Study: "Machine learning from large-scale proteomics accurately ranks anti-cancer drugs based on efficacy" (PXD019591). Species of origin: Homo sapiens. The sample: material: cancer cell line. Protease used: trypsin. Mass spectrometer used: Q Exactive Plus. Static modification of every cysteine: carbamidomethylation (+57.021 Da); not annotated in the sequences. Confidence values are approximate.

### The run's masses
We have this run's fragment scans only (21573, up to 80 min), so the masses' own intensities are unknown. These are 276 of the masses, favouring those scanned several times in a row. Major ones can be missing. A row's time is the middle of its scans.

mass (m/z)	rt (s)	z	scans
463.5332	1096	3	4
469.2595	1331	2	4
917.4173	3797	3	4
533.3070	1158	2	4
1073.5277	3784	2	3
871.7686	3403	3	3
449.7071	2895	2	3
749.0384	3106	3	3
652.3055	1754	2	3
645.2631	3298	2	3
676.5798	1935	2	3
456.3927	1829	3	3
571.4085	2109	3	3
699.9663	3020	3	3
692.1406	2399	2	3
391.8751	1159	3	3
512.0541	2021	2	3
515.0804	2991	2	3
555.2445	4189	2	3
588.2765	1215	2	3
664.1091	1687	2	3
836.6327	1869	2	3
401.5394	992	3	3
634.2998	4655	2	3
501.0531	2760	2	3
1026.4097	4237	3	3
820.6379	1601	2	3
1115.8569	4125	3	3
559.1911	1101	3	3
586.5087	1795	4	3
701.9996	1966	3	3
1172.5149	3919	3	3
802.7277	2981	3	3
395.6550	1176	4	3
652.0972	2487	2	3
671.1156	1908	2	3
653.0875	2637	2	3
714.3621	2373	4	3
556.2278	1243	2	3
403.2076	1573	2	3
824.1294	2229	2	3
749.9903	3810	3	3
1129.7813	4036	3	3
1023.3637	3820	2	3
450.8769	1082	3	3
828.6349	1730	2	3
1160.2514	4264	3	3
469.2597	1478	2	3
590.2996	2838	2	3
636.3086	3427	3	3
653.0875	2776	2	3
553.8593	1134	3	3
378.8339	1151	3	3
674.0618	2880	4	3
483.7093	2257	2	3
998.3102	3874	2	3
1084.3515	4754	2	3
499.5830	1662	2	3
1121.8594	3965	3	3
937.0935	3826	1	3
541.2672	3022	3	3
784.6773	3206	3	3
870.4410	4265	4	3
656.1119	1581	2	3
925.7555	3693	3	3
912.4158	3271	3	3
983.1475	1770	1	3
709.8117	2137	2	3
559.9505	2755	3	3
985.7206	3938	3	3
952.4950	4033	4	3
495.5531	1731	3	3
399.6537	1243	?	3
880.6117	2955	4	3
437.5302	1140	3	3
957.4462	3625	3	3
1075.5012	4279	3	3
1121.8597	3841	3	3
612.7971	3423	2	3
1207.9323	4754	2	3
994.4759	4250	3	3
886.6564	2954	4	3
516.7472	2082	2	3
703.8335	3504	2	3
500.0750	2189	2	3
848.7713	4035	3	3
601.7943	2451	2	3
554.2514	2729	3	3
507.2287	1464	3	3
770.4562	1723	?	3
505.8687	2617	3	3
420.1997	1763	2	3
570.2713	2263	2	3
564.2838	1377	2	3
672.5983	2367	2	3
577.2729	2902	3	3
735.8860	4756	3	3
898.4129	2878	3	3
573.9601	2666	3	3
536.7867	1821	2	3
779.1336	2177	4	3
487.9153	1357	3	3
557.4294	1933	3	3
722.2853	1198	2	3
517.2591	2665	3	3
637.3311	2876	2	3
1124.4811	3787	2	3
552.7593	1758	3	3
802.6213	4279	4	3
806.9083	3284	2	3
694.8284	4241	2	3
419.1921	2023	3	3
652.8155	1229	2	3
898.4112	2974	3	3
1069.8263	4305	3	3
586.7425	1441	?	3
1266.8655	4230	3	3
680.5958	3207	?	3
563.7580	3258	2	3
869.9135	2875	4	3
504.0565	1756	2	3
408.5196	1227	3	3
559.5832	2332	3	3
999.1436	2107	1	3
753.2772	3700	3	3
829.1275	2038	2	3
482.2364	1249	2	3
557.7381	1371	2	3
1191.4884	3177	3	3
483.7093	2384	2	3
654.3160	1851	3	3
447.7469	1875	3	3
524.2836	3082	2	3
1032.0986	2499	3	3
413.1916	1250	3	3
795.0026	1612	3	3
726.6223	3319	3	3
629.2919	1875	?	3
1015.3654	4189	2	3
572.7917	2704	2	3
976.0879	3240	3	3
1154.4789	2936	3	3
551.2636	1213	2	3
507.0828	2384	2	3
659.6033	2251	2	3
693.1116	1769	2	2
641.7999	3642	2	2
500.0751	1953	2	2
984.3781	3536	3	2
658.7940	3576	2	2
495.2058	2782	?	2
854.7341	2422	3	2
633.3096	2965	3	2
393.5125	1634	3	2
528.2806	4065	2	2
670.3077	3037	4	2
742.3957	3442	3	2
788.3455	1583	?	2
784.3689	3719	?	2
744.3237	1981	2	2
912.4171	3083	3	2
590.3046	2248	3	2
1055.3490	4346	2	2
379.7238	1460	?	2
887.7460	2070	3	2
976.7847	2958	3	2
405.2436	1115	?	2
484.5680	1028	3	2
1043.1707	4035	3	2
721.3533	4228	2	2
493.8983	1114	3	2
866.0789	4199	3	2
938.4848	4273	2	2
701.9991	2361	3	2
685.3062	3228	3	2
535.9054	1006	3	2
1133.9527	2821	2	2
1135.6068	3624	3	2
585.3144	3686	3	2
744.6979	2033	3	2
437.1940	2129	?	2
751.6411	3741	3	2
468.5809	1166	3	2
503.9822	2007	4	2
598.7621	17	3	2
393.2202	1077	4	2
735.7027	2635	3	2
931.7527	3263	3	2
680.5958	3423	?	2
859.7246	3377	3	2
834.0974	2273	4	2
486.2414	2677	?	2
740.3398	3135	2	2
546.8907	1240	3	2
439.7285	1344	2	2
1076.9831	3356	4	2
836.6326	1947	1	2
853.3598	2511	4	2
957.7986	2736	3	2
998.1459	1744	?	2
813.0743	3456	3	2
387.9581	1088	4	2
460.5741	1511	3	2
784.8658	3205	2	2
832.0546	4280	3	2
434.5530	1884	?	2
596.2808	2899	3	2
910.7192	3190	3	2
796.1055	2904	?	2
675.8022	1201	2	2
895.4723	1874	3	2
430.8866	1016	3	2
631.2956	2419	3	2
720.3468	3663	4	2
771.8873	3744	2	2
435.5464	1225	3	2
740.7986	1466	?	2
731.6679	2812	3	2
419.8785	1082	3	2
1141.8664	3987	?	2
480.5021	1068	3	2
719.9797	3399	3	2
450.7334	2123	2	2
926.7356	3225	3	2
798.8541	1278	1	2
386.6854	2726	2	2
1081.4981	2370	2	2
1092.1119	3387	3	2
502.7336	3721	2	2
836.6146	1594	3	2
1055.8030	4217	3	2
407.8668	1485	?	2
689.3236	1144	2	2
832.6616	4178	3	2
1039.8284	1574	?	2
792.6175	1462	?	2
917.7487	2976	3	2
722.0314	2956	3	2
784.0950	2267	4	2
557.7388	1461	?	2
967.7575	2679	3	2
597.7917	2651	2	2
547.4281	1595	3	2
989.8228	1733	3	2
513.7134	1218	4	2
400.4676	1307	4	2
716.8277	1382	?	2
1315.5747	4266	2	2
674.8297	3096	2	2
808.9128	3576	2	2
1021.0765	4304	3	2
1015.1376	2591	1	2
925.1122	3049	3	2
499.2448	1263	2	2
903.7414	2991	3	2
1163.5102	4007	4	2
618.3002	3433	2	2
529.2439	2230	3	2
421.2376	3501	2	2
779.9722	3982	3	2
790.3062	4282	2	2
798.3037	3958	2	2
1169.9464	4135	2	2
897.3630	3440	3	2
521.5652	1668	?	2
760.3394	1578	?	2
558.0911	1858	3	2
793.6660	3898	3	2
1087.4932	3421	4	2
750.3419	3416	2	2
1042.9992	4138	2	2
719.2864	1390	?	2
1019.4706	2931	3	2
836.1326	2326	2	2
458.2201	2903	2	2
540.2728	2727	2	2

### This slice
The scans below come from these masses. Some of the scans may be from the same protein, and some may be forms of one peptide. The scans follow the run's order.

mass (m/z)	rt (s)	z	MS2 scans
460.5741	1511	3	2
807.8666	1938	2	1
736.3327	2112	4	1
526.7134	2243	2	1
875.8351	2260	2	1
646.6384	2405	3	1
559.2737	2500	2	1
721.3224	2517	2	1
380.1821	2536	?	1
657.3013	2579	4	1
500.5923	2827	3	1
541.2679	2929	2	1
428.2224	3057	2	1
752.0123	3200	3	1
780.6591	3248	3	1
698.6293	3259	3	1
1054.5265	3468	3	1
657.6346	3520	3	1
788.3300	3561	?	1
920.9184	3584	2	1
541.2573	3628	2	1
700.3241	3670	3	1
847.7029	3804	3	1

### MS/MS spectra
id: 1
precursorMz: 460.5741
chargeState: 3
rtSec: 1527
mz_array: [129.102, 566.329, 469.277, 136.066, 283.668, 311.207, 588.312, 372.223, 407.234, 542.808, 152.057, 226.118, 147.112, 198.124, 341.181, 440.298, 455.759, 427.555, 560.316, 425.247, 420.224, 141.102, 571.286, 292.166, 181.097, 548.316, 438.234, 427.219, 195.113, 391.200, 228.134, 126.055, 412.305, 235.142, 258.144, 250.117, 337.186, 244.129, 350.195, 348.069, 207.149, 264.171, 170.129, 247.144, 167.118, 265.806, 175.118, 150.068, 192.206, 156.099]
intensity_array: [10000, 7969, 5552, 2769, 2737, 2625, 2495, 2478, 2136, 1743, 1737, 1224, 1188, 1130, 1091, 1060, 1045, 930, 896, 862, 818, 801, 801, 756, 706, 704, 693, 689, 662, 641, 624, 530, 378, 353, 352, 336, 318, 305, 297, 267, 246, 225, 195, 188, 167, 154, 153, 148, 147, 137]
Peak identities: y1-H2O at 129.102 | y1 at 147.112 | int. PP-CO at 167.118 | int. PP at 195.113 | b2-H3PO4 at 198.124 | int. PQ at 226.118 | int. LN at 228.134 | y4^2 at 235.142 | y2-NH3 at 258.144 | int. YK-CO at 264.171 | y5^2 at 283.668 | int. YK at 292.166 | b3-H3PO4 at 311.207 | y3 at 372.223 | int. LNY at 391.200 | b7-H3PO4^2 at 407.234 | int. PPPQ at 420.224 | b4-H3PO4 at 425.247 | b8-H3PO4^2 at 455.759 | y4 at 469.277 | y9^2 at 542.808 | y5 at 566.329 | b5-H3PO4 at 588.312
Top hit: S(ph)KLNYKPPPQK - 99%

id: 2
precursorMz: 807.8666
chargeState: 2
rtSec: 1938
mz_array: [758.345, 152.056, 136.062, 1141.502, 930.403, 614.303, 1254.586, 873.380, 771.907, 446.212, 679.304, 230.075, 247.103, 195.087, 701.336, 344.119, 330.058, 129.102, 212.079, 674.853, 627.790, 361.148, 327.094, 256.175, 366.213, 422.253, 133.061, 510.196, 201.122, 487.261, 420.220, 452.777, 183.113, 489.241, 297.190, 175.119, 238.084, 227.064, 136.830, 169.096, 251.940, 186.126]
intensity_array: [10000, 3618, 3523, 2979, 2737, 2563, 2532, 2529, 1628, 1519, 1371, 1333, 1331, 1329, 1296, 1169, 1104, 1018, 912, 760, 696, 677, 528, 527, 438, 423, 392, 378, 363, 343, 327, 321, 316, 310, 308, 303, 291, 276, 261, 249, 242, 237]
Peak identities: y1 at 133.061 | int. PA at 169.096 | b2 at 195.087 | y2-NH3 at 230.075 | y2 at 247.103 | y3-NH3 at 344.119 | y3 at 361.148 | int. PPGPA at 420.220 | b5 at 446.212 | b7 at 614.303 | b14^2 at 627.790 | b8 at 701.336 | b10 at 873.380 | b11 at 930.403 | b13 at 1141.502 | b14 at 1254.586
Top hit: HGPPGPASGDGPNLNNN - 99%

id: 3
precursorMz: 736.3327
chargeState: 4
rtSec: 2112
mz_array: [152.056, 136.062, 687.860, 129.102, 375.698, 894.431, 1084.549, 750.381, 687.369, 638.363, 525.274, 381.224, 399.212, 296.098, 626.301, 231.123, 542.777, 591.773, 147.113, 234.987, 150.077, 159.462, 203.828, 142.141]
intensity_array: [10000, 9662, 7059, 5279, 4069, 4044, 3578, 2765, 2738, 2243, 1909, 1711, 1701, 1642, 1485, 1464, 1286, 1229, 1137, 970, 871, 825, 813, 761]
Peak identities: y1-H2O at 129.102 | y1 at 147.113 | y7^2 at 375.698 | y3 at 381.224 | y5 at 525.274 | y11-H3PO4^2 at 542.777 | y11^2 at 591.773 | y7 at 750.381 | b8-H2O at 894.431 | y11-H3PO4 at 1084.549
Top hit: KHTEDTISVASSLHSS(ph)PPAS(ph)PQGSPHK - 30% or KHTEDTISVAS(ph)SLHSSPPAS(ph)PQGSPHK - 5% or KHTEDTISVASS(ph)LHSSPPAS(ph)PQGSPHK - 5% or KHTEDTIS(ph)VASSLHSSPPAS(ph)PQGSPHK - 5%

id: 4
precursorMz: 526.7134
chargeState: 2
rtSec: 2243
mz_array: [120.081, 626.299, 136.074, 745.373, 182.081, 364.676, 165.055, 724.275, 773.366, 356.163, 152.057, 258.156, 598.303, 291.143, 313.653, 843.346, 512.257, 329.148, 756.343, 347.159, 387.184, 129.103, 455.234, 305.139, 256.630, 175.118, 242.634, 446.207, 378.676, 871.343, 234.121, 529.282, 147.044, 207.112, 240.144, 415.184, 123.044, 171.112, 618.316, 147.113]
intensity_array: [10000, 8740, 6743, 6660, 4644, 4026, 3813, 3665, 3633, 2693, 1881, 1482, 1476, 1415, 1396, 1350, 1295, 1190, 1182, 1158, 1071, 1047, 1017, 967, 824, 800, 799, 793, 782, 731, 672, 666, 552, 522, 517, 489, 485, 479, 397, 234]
Peak identities: imm(F) at 120.081 | imm(Y) at 136.074 | y1 at 182.081 | b2-H2O at 240.144 | b5-H3PO4^2 at 256.630 | b2 at 258.156 | b6-H3PO4^2 at 313.653 | y2 at 329.148 | b7-H3PO4^2 at 387.184 | b4-H3PO4 at 455.234 | b5-H3PO4 at 512.257 | b6-H3PO4 at 626.299 | b6 at 724.275 | b7-H3PO4 at 773.366 | a7 at 843.346 | b7 at 871.343
Top hit: RTQS(ph)GNFY - 95%

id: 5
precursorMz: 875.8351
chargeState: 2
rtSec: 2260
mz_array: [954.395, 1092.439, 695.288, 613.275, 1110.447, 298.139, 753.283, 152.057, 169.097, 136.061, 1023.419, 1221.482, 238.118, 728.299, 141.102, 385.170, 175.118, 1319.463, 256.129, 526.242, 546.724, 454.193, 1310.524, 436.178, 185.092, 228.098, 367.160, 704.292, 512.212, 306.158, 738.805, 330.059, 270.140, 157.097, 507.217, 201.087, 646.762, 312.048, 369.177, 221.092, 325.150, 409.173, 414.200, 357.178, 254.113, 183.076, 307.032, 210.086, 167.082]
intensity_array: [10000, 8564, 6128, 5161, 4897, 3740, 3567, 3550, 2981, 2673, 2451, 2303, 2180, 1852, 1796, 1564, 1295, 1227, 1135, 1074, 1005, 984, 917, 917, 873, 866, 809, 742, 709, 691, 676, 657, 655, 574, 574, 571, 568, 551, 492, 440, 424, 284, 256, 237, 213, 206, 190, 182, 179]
Peak identities: int. PA-CO at 141.102 | int. SP-CO at 157.097 | int. SP-H2O at 167.082 | int. PA at 169.097 | y1 at 175.118 | int. AE-H2O at 183.076 | int. SP at 185.092 | int. AE at 201.087 | int. GY at 221.092 | b3-H2O at 228.098 | int. SPA-H2O at 238.118 | int. SPA at 256.129 | int. PAE at 298.139 | y2 at 306.158 | b4-H2O at 325.150 | int. SPAE at 385.170 | b5 at 414.200 | y9-H3PO4^2 at 512.212 | y4 at 526.242 | y5 at 613.275 | y13-H3PO4^2 at 704.292 | y6 at 728.299 | y13^2 at 753.283 | y8 at 954.395 | y9-H3PO4 at 1023.419 | y10-H3PO4 at 1110.447 | y12-H3PO4 at 1310.524 | y11-H2O at 1319.463
Top hit: ASSPAESS(ph)PEDSGYMR - 99%

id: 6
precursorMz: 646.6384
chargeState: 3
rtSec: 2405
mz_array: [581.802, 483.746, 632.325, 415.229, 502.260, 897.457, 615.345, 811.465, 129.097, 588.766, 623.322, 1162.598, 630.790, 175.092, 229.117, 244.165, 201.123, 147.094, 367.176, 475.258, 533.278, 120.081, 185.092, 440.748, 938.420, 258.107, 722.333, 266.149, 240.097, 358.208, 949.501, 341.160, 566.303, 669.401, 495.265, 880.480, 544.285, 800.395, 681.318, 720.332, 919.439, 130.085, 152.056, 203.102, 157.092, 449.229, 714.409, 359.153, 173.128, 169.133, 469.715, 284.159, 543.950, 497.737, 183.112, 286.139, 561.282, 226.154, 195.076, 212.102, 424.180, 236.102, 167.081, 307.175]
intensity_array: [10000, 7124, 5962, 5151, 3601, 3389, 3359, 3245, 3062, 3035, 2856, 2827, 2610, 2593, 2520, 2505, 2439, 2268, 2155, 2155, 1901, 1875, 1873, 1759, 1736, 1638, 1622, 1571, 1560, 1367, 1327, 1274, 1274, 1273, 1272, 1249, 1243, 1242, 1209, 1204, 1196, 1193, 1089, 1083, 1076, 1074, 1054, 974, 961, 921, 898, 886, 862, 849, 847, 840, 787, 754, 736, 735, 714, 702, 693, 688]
Peak identities: imm(F) at 120.081 | y1-NH3 at 130.085 | int. PS-H2O at 167.081 | int. TV-CO at 173.128 | int. TV-H2O at 183.112 | int. PS at 185.092 | int. TV at 201.123 | int. TT at 203.102 | int. NP at 212.102 | y2-H2O at 226.154 | y2 at 244.165 | b3-H2O at 258.107 | y3 at 358.208 | b4-H2O at 359.153 | y8^2 at 449.229 | y9-H3PO4^2 at 483.746 | y4 at 495.265 | y10-H3PO4^2 at 533.278 | y5 at 566.303 | y11-H3PO4^2 at 581.802 | y11^2 at 630.790 | y12-H3PO4^2 at 632.325 | y12^2 at 681.318 | y13-NH3^2 at 722.333 | y7 at 800.395 | y8 at 897.457 | y11-H3PO4 at 1162.598
Top hit: SSTTTVTPVS(ph)PSFAHNPK - 99%

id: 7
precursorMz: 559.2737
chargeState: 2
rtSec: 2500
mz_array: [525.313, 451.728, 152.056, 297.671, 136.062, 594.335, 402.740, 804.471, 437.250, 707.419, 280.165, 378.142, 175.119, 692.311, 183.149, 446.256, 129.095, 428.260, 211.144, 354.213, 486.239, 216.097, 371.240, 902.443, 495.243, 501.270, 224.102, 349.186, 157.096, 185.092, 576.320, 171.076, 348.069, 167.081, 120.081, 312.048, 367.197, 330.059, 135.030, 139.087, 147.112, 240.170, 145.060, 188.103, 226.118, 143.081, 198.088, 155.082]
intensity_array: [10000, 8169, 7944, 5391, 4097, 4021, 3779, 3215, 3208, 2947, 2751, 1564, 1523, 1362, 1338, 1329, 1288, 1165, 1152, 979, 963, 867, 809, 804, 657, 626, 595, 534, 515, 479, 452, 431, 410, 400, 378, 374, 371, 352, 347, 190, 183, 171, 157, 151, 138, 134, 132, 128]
Peak identities: int. GS at 145.060 | int. PG at 155.082 | int. SP-CO at 157.096 | int. SP-H2O at 167.081 | y1 at 175.119 | int. PL-CO at 183.149 | int. SP at 185.092 | a3 at 188.103 | b3-H2O at 198.088 | int. PL at 211.144 | b3 at 216.097 | y6-H3PO4^2 at 297.671 | y3-NH3 at 354.213 | y3 at 371.240 | int. PLS(ph) at 378.142 | y8-H3PO4^2 at 402.740 | y4 at 428.260 | y9-H3PO4^2 at 446.256 | y8^2 at 451.728 | y9-H2O^2 at 486.239 | y9^2 at 495.243 | y5 at 525.313 | y6-H3PO4 at 594.335 | y6 at 692.311 | y7-H3PO4 at 707.419 | y8-H3PO4 at 804.471 | y8 at 902.443
Top hit: AGSPLS(ph)PGPVR - 99%

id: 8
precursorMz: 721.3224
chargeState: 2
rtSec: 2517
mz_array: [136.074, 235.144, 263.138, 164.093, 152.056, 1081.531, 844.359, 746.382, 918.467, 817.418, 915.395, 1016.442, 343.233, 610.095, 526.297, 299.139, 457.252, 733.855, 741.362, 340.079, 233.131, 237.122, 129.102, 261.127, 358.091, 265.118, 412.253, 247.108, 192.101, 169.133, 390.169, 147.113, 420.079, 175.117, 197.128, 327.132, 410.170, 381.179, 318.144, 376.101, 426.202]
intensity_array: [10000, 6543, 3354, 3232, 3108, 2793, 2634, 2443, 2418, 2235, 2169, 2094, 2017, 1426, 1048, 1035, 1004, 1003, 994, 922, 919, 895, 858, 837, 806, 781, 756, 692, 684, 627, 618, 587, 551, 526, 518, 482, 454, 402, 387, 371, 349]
Peak identities: y1-H2O at 129.102 | imm(Y) at 136.074 | y1 at 147.113 | int. PV-CO at 169.133 | int. PV at 197.128 | a2 at 235.144 | int. YT-CO at 237.122 | int. YT-H2O at 247.108 | b2 at 263.138 | int. YT at 265.118 | int. YY-CO at 299.139 | int. YY at 327.132 | y3 at 343.233 | y4-H3PO4 at 412.253 | b3 at 426.202 | y5-H3PO4 at 526.297 | y7-H3PO4 at 746.382 | y8-H3PO4 at 817.418 | y7 at 844.359 | y8 at 915.395 | y9-H3PO4 at 918.467 | y9 at 1016.442 | y10-H3PO4 at 1081.531
Top hit: VYYTAGYNS(ph)PVK - 99%

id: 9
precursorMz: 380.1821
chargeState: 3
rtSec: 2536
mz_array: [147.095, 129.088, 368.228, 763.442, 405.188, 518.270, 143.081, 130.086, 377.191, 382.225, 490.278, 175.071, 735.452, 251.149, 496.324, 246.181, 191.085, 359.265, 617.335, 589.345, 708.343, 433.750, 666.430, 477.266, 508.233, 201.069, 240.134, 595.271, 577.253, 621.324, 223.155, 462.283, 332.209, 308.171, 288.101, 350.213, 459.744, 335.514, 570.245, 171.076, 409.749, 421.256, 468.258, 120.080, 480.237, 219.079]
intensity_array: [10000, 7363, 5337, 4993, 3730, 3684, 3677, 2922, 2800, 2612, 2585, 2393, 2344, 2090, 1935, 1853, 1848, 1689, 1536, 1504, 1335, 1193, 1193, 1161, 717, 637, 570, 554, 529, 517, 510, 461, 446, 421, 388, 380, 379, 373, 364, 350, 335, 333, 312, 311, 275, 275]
Peak identities: y1-NH3 at 130.086 | b2 at 175.071 | y2 at 246.181 | b3-H2O at 288.101 | int. GLH at 308.171 | y3 at 359.265 | y7-H3PO4^2 at 368.228 | int. GLHL at 421.256 | y8-H3PO4^2 at 433.750 | y9-H3PO4^2 at 477.266 | y4 at 496.324 | y6 at 666.430 | y7-H3PO4 at 735.452
Top hit: SSMS(ph)GLHLVK - 99%

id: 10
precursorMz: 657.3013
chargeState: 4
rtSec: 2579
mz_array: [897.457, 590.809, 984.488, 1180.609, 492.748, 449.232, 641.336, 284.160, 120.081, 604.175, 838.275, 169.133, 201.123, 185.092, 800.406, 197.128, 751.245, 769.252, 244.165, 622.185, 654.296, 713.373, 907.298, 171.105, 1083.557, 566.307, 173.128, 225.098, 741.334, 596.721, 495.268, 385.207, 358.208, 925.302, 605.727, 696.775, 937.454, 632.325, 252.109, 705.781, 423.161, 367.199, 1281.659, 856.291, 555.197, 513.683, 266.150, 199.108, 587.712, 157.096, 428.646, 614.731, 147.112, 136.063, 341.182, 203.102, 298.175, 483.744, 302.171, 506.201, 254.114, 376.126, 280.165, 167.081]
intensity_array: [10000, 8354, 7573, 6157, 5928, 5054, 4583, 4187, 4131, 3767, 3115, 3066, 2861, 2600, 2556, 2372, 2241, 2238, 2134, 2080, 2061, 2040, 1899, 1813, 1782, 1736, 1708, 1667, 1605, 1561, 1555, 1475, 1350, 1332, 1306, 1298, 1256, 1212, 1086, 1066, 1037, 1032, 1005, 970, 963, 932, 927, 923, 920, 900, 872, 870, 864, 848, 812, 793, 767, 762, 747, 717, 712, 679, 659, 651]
Against scan 6, this peptide measures about 688.28 Da heavier. Recurring here: scan 6's y2, y3, y4, y5, y7, y8 and y8^2.
Peak identities: imm(F) at 120.081 | y1 at 147.112 | int. SP-CO at 157.096 | int. SP-H2O at 167.081 | int. PV-CO at 169.133 | int. TV-CO at 173.128 | int. SP at 185.092 | int. PV at 197.128 | int. TP at 199.108 | int. TV at 201.123 | int. TT at 203.102 | b2 at 225.098 | y2 at 244.165 | int. HN at 252.109 | int. PVS-H2O at 266.150 | int. VTP-H2O at 280.165 | int. PVS at 284.160 | int. VTP at 298.175 | int. TTV at 302.171 | y3-NH3 at 341.182 | y3 at 358.208 | b6-H2O^2 at 376.126 | int. TPVS at 385.207 | b4-H3PO4 at 423.161 | b7^2 at 428.646 | y8^2 at 449.232 | y9-H2O^2 at 483.744 | y9^2 at 492.748 | y4 at 495.268 | b9-H2O^2 at 513.683 | y5 at 566.307 | y11^2 at 590.809 | b5-H2O at 604.175 | b11-H2O^2 at 614.731 | b5 at 622.185 | y12-H2O^2 at 632.325 | y12^2 at 641.336 | int. PSFAHN at 654.296 | y6 at 713.373 | b6-H2O at 751.245 | b6 at 769.252 | y7 at 800.406 | b7-H2O at 838.275 | b7 at 856.291 | y8 at 897.457 | b8-H2O at 925.302 | y9 at 984.488 | y10 at 1083.557 | y11 at 1180.609 | y12 at 1281.659
Top hit: HSS(ph)ETFSSTTTVTPVSPSFAHNPK - 90% or HS(ph)SETFSSTTTVTPVSPSFAHNPK - 5%

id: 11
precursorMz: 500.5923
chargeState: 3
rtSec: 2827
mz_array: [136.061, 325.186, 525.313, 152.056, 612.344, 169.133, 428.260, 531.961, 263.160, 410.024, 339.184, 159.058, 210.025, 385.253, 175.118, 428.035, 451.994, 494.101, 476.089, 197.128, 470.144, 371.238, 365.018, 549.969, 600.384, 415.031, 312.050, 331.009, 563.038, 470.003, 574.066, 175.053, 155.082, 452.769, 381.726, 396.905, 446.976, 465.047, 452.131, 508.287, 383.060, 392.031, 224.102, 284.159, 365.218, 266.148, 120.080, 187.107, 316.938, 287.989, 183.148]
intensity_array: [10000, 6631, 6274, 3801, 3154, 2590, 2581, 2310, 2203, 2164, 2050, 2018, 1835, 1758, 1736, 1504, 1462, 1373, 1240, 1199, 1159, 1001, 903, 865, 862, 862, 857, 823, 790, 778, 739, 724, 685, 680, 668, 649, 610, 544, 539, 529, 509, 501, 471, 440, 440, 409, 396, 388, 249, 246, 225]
Relative to scan 7, the neutral mass is about 382.22 Da heavier. Shared peaks include scan 7's y1, y3, y4 and y5.
Peak identities: a2 at 169.133 | y1 at 175.118 | b2 at 197.128 | y5^2 at 263.160 | b3-H2O at 266.148 | b3 at 284.159 | b4-H2O at 365.218 | y3 at 371.238 | y4 at 428.260 | y5-NH3 at 508.287 | y5 at 525.313 | y6 at 612.344
Top hit: PVSVAGS(ph)PLSPGPVR - 98%

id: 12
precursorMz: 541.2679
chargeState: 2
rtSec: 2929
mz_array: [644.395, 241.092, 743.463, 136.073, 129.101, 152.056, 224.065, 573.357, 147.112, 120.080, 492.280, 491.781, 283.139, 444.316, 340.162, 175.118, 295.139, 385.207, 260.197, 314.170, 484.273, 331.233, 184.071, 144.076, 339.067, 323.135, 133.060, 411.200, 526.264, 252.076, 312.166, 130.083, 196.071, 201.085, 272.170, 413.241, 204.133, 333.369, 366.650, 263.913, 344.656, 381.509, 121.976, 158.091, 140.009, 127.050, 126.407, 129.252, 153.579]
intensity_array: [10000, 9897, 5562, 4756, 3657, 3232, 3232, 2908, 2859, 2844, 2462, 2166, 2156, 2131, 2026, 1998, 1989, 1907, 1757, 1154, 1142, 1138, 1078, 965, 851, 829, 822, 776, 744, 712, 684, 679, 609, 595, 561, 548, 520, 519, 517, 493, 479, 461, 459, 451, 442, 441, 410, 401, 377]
Peak identities: b2-H3PO4 at 127.050 | y1-H2O at 129.101 | a1 at 140.009 | y1 at 147.112 | int. AE at 201.085 | b3-H3PO4 at 241.092 | y2 at 260.197 | int. AEL at 314.170 | y3 at 331.233 | b3 at 339.067 | b4-H3PO4 at 340.162 | int. AELA at 385.207 | b5-H3PO4 at 411.200 | y4 at 444.316 | p-H3PO4^2 at 492.280 | y5 at 573.357 | y6 at 644.395 | y7 at 743.463
Top hit: S(ph)GNVAELALK - 99%

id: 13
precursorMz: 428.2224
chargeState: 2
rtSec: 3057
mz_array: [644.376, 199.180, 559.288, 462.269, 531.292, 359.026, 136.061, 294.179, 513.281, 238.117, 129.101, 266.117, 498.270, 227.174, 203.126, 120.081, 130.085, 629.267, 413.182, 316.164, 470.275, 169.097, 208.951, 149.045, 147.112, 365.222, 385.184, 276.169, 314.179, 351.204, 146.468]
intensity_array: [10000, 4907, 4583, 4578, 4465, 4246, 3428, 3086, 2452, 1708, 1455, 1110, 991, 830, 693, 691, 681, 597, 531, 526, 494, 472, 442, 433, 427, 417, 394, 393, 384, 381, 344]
Peak identities: imm(F) at 120.081 | y1-H2O at 129.101 | y1-NH3 at 130.085 | y1 at 147.112 | int. PA at 169.097 | a2 at 199.180 | b2 at 227.174 | y2-H2O at 276.169 | y2 at 294.179 | int. PAF at 316.164 | y4 at 462.269 | y5-H3PO4 at 531.292 | y5 at 629.267 | y6-H3PO4 at 644.376
Top hit: ILS(ph)PAFK - 99%

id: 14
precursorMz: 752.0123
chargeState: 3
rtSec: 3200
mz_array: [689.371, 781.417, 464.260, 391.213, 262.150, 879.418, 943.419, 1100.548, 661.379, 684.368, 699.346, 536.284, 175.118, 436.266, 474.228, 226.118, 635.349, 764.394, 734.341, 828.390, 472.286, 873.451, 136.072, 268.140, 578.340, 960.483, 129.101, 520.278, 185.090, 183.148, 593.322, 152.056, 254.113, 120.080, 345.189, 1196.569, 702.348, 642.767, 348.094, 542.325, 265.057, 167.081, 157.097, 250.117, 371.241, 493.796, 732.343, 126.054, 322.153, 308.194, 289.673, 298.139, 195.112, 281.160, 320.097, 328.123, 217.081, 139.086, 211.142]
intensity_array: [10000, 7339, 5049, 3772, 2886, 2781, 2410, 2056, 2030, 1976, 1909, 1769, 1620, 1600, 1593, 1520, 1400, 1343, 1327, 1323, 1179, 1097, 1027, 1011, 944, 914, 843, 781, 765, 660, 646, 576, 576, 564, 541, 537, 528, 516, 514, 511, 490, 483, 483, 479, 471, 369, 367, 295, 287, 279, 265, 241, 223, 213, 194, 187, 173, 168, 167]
Peak identities: int. PS-CO at 157.097 | int. PS-H2O at 167.081 | y1 at 175.118 | int. PS at 185.090 | int. PQ at 226.118 | b2 at 268.140 | b5^2 at 281.160 | y2 at 322.153 | b6^2 at 345.189 | y3-CH4SO at 371.241 | a4 at 436.266 | b4 at 464.260 | y4-CH4SO at 472.286 | y4 at 536.284 | y5-CH4SO at 635.349 | a6 at 661.379 | b6 at 689.371 | y5 at 699.346 | y13-H3PO4^2 at 734.341 | y6-CH4SO at 764.394 | y6 at 828.390 | b8 at 873.451 | y7-CH4SO at 879.418 | y7 at 943.419 | b9 at 960.483 | b11-H3PO4 at 1100.548
Top hit: (pyro)-QRPVPQPSSAS(ph)LDEYTLM(ox)R - 90% or (pyro)-QRPVPQPSS(ph)ASLDEYTLM(ox)R - 5%

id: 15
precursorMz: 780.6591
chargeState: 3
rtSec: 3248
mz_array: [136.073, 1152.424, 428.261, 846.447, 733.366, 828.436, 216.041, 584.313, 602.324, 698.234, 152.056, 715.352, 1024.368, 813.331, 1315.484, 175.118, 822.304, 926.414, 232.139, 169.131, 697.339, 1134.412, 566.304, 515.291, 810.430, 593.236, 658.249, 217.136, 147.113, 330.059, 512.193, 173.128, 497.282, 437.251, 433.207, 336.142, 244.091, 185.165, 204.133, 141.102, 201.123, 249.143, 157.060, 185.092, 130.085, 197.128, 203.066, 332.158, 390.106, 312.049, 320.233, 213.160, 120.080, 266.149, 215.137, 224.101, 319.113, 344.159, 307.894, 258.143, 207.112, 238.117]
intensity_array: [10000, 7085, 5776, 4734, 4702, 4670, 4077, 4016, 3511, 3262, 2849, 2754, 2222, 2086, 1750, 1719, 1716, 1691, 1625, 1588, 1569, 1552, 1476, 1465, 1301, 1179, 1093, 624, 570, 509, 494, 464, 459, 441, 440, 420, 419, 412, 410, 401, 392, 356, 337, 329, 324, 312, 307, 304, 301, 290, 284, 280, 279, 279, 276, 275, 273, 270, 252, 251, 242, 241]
Peak identities: imm(Y) at 136.073 | a2 at 141.102 | int. PV-CO at 169.131 | y1 at 175.118 | int. SP at 185.092 | int. VL-CO at 185.165 | int. PV at 197.128 | int. DS at 203.066 | int. VL at 213.160 | y2 at 232.139 | int. DQ at 244.091 | y5-H2O^2 at 249.143 | b3 at 332.158 | int. CGGD at 390.106 | y4 at 428.261 | b4 at 433.207 | y5-H2O at 497.282 | y5 at 515.291 | y6-H3PO4 at 584.313 | b5 at 593.236 | y7-H3PO4 at 715.352 | y7 at 813.331 | b8 at 822.304 | y8-H3PO4 at 828.436 | y8 at 926.414 | b10 at 1024.368 | b11-H2O at 1134.412 | b11 at 1152.424 | b12 at 1315.484
Top hit: APYTCGGDSDQYVLMS(ph)SPVGR - 55% or APYTCGGDSDQYVLMSS(ph)PVGR - 40%

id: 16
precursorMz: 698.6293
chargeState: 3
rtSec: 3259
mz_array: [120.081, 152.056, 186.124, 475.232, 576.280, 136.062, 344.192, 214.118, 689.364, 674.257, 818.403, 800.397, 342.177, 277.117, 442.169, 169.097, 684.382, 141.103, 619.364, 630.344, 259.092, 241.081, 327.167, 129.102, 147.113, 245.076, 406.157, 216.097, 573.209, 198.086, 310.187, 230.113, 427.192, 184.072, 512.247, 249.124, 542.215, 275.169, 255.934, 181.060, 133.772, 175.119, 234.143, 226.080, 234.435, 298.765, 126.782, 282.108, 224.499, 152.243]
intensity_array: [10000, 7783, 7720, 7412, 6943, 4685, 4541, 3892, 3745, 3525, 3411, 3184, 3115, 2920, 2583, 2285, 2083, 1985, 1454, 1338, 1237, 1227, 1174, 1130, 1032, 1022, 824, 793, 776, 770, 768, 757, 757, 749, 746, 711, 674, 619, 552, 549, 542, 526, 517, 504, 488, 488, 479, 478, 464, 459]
Peak identities: imm(F) at 120.081 | y1-H2O at 129.102 | y1 at 147.113 | a2 at 186.124 | int. QS-H2O at 198.086 | b2 at 214.118 | int. QS at 216.097 | int. TQ at 230.113 | int. EE-H2O at 241.081 | int. DE at 245.076 | int. EF-CO at 249.124 | int. EE at 259.092 | y2 at 275.169 | int. EF at 277.117 | b3 at 342.177 | y3-H3PO4 at 344.192 | int. EFE at 406.157 | y3 at 442.169 | y4-H3PO4 at 475.232 | b5-H2O at 512.247 | y4 at 573.209 | y5-H3PO4 at 576.280 | y5 at 674.257 | y6-H3PO4 at 689.364 | y7-H3PO4 at 818.403
Top hit: NVQSTQDEFEELTMS(ph)QK - 99%

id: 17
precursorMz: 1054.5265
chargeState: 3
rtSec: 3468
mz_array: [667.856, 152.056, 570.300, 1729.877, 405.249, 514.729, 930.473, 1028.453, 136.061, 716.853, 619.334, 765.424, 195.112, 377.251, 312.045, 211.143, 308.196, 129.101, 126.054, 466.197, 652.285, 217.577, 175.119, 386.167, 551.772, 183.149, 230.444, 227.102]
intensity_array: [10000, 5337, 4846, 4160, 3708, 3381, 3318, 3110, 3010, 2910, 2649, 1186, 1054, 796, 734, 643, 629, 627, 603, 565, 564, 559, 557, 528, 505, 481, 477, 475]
Peak identities: y1 at 175.119 | int. PL-CO at 183.149 | int. PP at 195.112 | int. PL at 211.143 | int. PE at 227.102 | int. LPP at 308.196 | int. LPPP at 405.249 | y10^2 at 514.729 | y6 at 570.300 | y13-H3PO4^2 at 619.334 | y14^2 at 716.853 | y10-H3PO4 at 930.473 | y10 at 1028.453 | b17 at 1729.877
Top hit: LSPDPEERPGAEGAPLLPPPLPPPS(ph)PPGSGR - 60%

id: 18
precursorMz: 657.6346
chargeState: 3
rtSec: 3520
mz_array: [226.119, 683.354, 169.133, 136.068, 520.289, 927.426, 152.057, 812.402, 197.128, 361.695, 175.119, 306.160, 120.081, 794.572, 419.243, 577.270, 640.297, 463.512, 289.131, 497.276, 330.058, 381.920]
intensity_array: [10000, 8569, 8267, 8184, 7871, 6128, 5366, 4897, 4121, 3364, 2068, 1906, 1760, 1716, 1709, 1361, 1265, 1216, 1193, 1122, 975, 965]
Peak identities: a2 at 169.133 | y1 at 175.119 | b2 at 197.128 | int. PQ at 226.119 | y2-NH3 at 289.131 | y2 at 306.160 | y3 at 419.243 | y4 at 520.289 | y5 at 683.354 | y6 at 812.402 | y7 at 927.426
Top hit: PVPQPS(ph)SASLDEYTLMR - 40% or PVPQPSS(ph)ASLDEYTLMR - 30% or PVPQPSSAS(ph)LDEYTLMR - 25%

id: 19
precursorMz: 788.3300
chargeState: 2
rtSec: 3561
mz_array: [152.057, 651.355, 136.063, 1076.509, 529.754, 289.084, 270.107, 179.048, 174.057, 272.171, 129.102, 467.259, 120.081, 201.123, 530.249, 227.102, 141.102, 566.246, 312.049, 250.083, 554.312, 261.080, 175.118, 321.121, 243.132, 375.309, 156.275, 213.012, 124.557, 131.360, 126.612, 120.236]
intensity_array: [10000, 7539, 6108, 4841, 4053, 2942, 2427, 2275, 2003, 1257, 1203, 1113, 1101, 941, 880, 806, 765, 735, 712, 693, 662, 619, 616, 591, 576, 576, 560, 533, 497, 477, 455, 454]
Peak identities: b1 at 174.057 | y1 at 175.118 | int. PGD at 270.107 | y2 at 272.171 | b2 at 289.084 | y6 at 651.355 | y11-H3PO4 at 1076.509
Top hit: (ac)-MDLPGDSS(ph)PPGQPR - 75% or (ac)-MDLPGDS(ph)SPPGQPR - 20%

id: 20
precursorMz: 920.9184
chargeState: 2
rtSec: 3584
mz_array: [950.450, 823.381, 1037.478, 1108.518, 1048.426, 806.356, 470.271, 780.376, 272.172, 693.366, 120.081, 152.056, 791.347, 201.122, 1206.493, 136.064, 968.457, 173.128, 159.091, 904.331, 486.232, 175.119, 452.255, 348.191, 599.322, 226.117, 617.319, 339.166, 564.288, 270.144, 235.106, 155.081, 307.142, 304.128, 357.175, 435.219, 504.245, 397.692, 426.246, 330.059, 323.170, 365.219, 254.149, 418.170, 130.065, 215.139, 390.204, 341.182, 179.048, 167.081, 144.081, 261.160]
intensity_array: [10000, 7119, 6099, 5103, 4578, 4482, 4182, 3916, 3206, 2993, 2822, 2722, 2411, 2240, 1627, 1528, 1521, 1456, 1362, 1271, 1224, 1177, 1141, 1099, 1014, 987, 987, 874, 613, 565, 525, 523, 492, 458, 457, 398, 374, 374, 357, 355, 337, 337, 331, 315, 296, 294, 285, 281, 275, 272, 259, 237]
Peak identities: imm(F) at 120.081 | int. PG at 155.081 | a2 at 173.128 | y1 at 175.119 | b2 at 201.122 | int. FS at 235.106 | int. LF at 261.160 | y2 at 272.172 | b3 at 348.191 | b4 at 435.219 | y4-H2O at 452.255 | y4 at 470.271 | b5-H2O at 504.245 | y7-H3PO4 at 693.366 | y7 at 791.347 | y9-H3PO4 at 950.450 | y10-H3PO4 at 1037.478 | y9 at 1048.426 | y11-H3PO4 at 1108.518 | y11 at 1206.493
Top hit: SLFSSLASPCPGS(ph)PTPR - 95%

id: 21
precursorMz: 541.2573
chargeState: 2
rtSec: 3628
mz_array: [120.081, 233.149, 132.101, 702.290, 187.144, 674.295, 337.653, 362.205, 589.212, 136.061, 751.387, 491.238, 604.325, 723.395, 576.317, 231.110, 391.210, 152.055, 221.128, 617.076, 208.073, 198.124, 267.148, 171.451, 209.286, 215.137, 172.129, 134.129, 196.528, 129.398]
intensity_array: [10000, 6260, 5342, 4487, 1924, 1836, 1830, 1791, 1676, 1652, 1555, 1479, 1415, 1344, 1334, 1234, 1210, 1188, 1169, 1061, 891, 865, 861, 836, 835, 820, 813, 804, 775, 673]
Peak identities: imm(F) at 120.081 | y1 at 132.101 | y2-H2O at 215.137 | y2 at 233.149 | y3-H2O at 362.205 | b5-H3PO4 at 491.238 | b5 at 589.212 | b6-H3PO4 at 604.325 | b6 at 702.290 | b7-H3PO4 at 751.387
Top hit: VNT(ph)HGIFTI - 99%

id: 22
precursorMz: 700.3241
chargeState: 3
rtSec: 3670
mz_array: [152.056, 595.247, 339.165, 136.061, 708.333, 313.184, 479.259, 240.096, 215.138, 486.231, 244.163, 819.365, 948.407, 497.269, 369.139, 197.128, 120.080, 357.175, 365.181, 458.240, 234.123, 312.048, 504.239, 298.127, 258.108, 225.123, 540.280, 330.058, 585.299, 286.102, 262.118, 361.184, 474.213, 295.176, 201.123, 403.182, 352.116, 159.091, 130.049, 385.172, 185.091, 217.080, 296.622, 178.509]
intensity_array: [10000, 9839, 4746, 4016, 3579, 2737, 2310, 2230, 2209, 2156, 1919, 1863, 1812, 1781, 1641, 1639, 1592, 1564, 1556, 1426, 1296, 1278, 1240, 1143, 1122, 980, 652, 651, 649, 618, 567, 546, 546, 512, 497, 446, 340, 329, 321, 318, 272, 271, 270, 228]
Peak identities: imm(F) at 120.080 | int. PS at 185.091 | int. VT at 201.123 | a2 at 215.138 | int. TD at 217.080 | b2-H2O at 225.123 | int. NF-CO at 234.123 | int. EQ-H2O at 240.096 | y2 at 244.163 | int. EQ at 258.108 | int. NF at 262.118 | y5^2 at 298.127 | y3-H3PO4 at 313.184 | b3-H2O at 339.165 | b3 at 357.175 | int. NFV at 361.184 | int. VTDS at 403.182 | y8-H2O^2 at 474.213 | b4-H2O at 486.231 | y5-H3PO4 at 497.269 | b4 at 504.239 | b5-H2O at 585.299 | y5 at 595.247 | y6 at 708.333 | y7-H2O at 819.365 | y8-NH3 at 948.407
Top hit: ELNFVTDSVEQELPSS(ph)PK - 85%

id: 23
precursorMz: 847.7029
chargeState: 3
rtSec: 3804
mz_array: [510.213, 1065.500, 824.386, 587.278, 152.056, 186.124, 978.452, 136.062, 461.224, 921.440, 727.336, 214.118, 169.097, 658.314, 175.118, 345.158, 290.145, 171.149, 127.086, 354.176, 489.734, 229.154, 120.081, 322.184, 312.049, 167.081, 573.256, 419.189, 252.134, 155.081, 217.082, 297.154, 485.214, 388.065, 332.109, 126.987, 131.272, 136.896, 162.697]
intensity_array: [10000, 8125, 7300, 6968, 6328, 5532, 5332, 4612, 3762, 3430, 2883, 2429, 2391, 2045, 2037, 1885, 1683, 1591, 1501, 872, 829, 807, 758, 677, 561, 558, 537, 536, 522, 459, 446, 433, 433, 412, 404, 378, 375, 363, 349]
Peak identities: imm(F) at 120.081 | int. GP-CO at 127.086 | int. GP at 155.081 | int. AP at 169.097 | y1 at 175.118 | a2 at 186.124 | b2 at 214.118 | int. TD at 217.082 | int. GPP at 252.134 | y2 at 290.145 | int. TDD at 332.109 | b3 at 345.158 | y3 at 419.189 | y9-H3PO4^2 at 461.224 | b5-H2O at 485.214 | y10-H3PO4^2 at 489.734 | y9^2 at 510.213 | y5 at 587.278 | y6 at 658.314 | y7-H3PO4 at 727.336 | y8-H3PO4 at 824.386 | b9 at 921.440 | y10-H3PO4 at 978.452 | y11-H3PO4 at 1065.500
Top hit: NVMSAFGLTDDQVSGPPS(ph)APAEDR - 99%

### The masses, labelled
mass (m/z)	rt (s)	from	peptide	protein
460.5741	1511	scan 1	S(ph)KLNYKPPPQK	ARHGDIB
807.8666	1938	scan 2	HGPPGPASGDGPNLNNN	IRS2
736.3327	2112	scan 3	KHTEDTISVASSLHSS(ph)PPAS(ph)PQGSPHK (only a guess)	RAPGEF6, if the peptide is right
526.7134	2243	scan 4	RTQS(ph)GNFY	PPFIBP2
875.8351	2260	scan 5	ASSPAESS(ph)PEDSGYMR	IRS2
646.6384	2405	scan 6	SSTTTVTPVS(ph)PSFAHNPK	IRS2
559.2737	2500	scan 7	AGSPLS(ph)PGPVR	IRS2
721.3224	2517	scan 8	VYYTAGYNS(ph)PVK	HEBP2
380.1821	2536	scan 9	SSMS(ph)GLHLVK	ACACA
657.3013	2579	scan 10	HSS(ph)ETFSSTTTVTPVSPSFAHNPK (site uncertain)	IRS2
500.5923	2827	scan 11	PVSVAGS(ph)PLSPGPVR	IRS2
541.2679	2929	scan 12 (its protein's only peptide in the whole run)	S(ph)GNVAELALK	NASP (rests on one peptide)
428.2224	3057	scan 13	ILS(ph)PAFK	HSPH1 (or a close relative)
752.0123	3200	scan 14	(pyro)-QRPVPQPSSAS(ph)LDEYTLM(ox)R (site uncertain)	IRS2
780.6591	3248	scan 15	APYTCGGDSDQYVLMS(ph)SPVGR (site uncertain)	IRS2
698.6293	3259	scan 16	NVQSTQDEFEELTMS(ph)QK	DCK
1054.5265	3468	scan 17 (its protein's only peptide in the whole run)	LSPDPEERPGAEGAPLLPPPLPPPS(ph)PPGSGR (uncertain)	ACBD3, if the peptide is right (rests on one peptide)
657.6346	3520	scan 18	PVPQPS(ph)SASLDEYTLMR (site uncertain)	IRS2
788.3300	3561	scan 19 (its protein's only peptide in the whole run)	(ac)-MDLPGDSS(ph)PPGQPR (site uncertain)	PRR14 (rests on one peptide)
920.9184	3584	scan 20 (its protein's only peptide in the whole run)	SLFSSLASPCPGS(ph)PTPR	HASPIN (rests on one peptide)
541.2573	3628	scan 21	VNT(ph)HGIFTI	HSPH1
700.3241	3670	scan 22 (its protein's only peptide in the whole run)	ELNFVTDSVEQELPSS(ph)PK	CEP76 (rests on one peptide)
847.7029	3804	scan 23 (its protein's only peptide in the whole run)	NVMSAFGLTDDQVSGPPS(ph)APAEDR	TFG (rests on one peptide)

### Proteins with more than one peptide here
- Scans 2, 5, 6, 7, 10, 11, 14, 15 and 18: 9 peptides of Insulin receptor substrate 2 (IRS2, Q9Y4H2). These scans cover residues 7-23, 382-396, 584-602, 729-744, 812-832 and 1147-1170 of its 1338 residues.
- Scans 13 and 21: 2 peptides of Heat shock protein 105 kDa (HSPH1, Q92598). These scans cover residues 382-388 and 484-492 of its 858 residues. 1 of the peptides could also come from a close relative.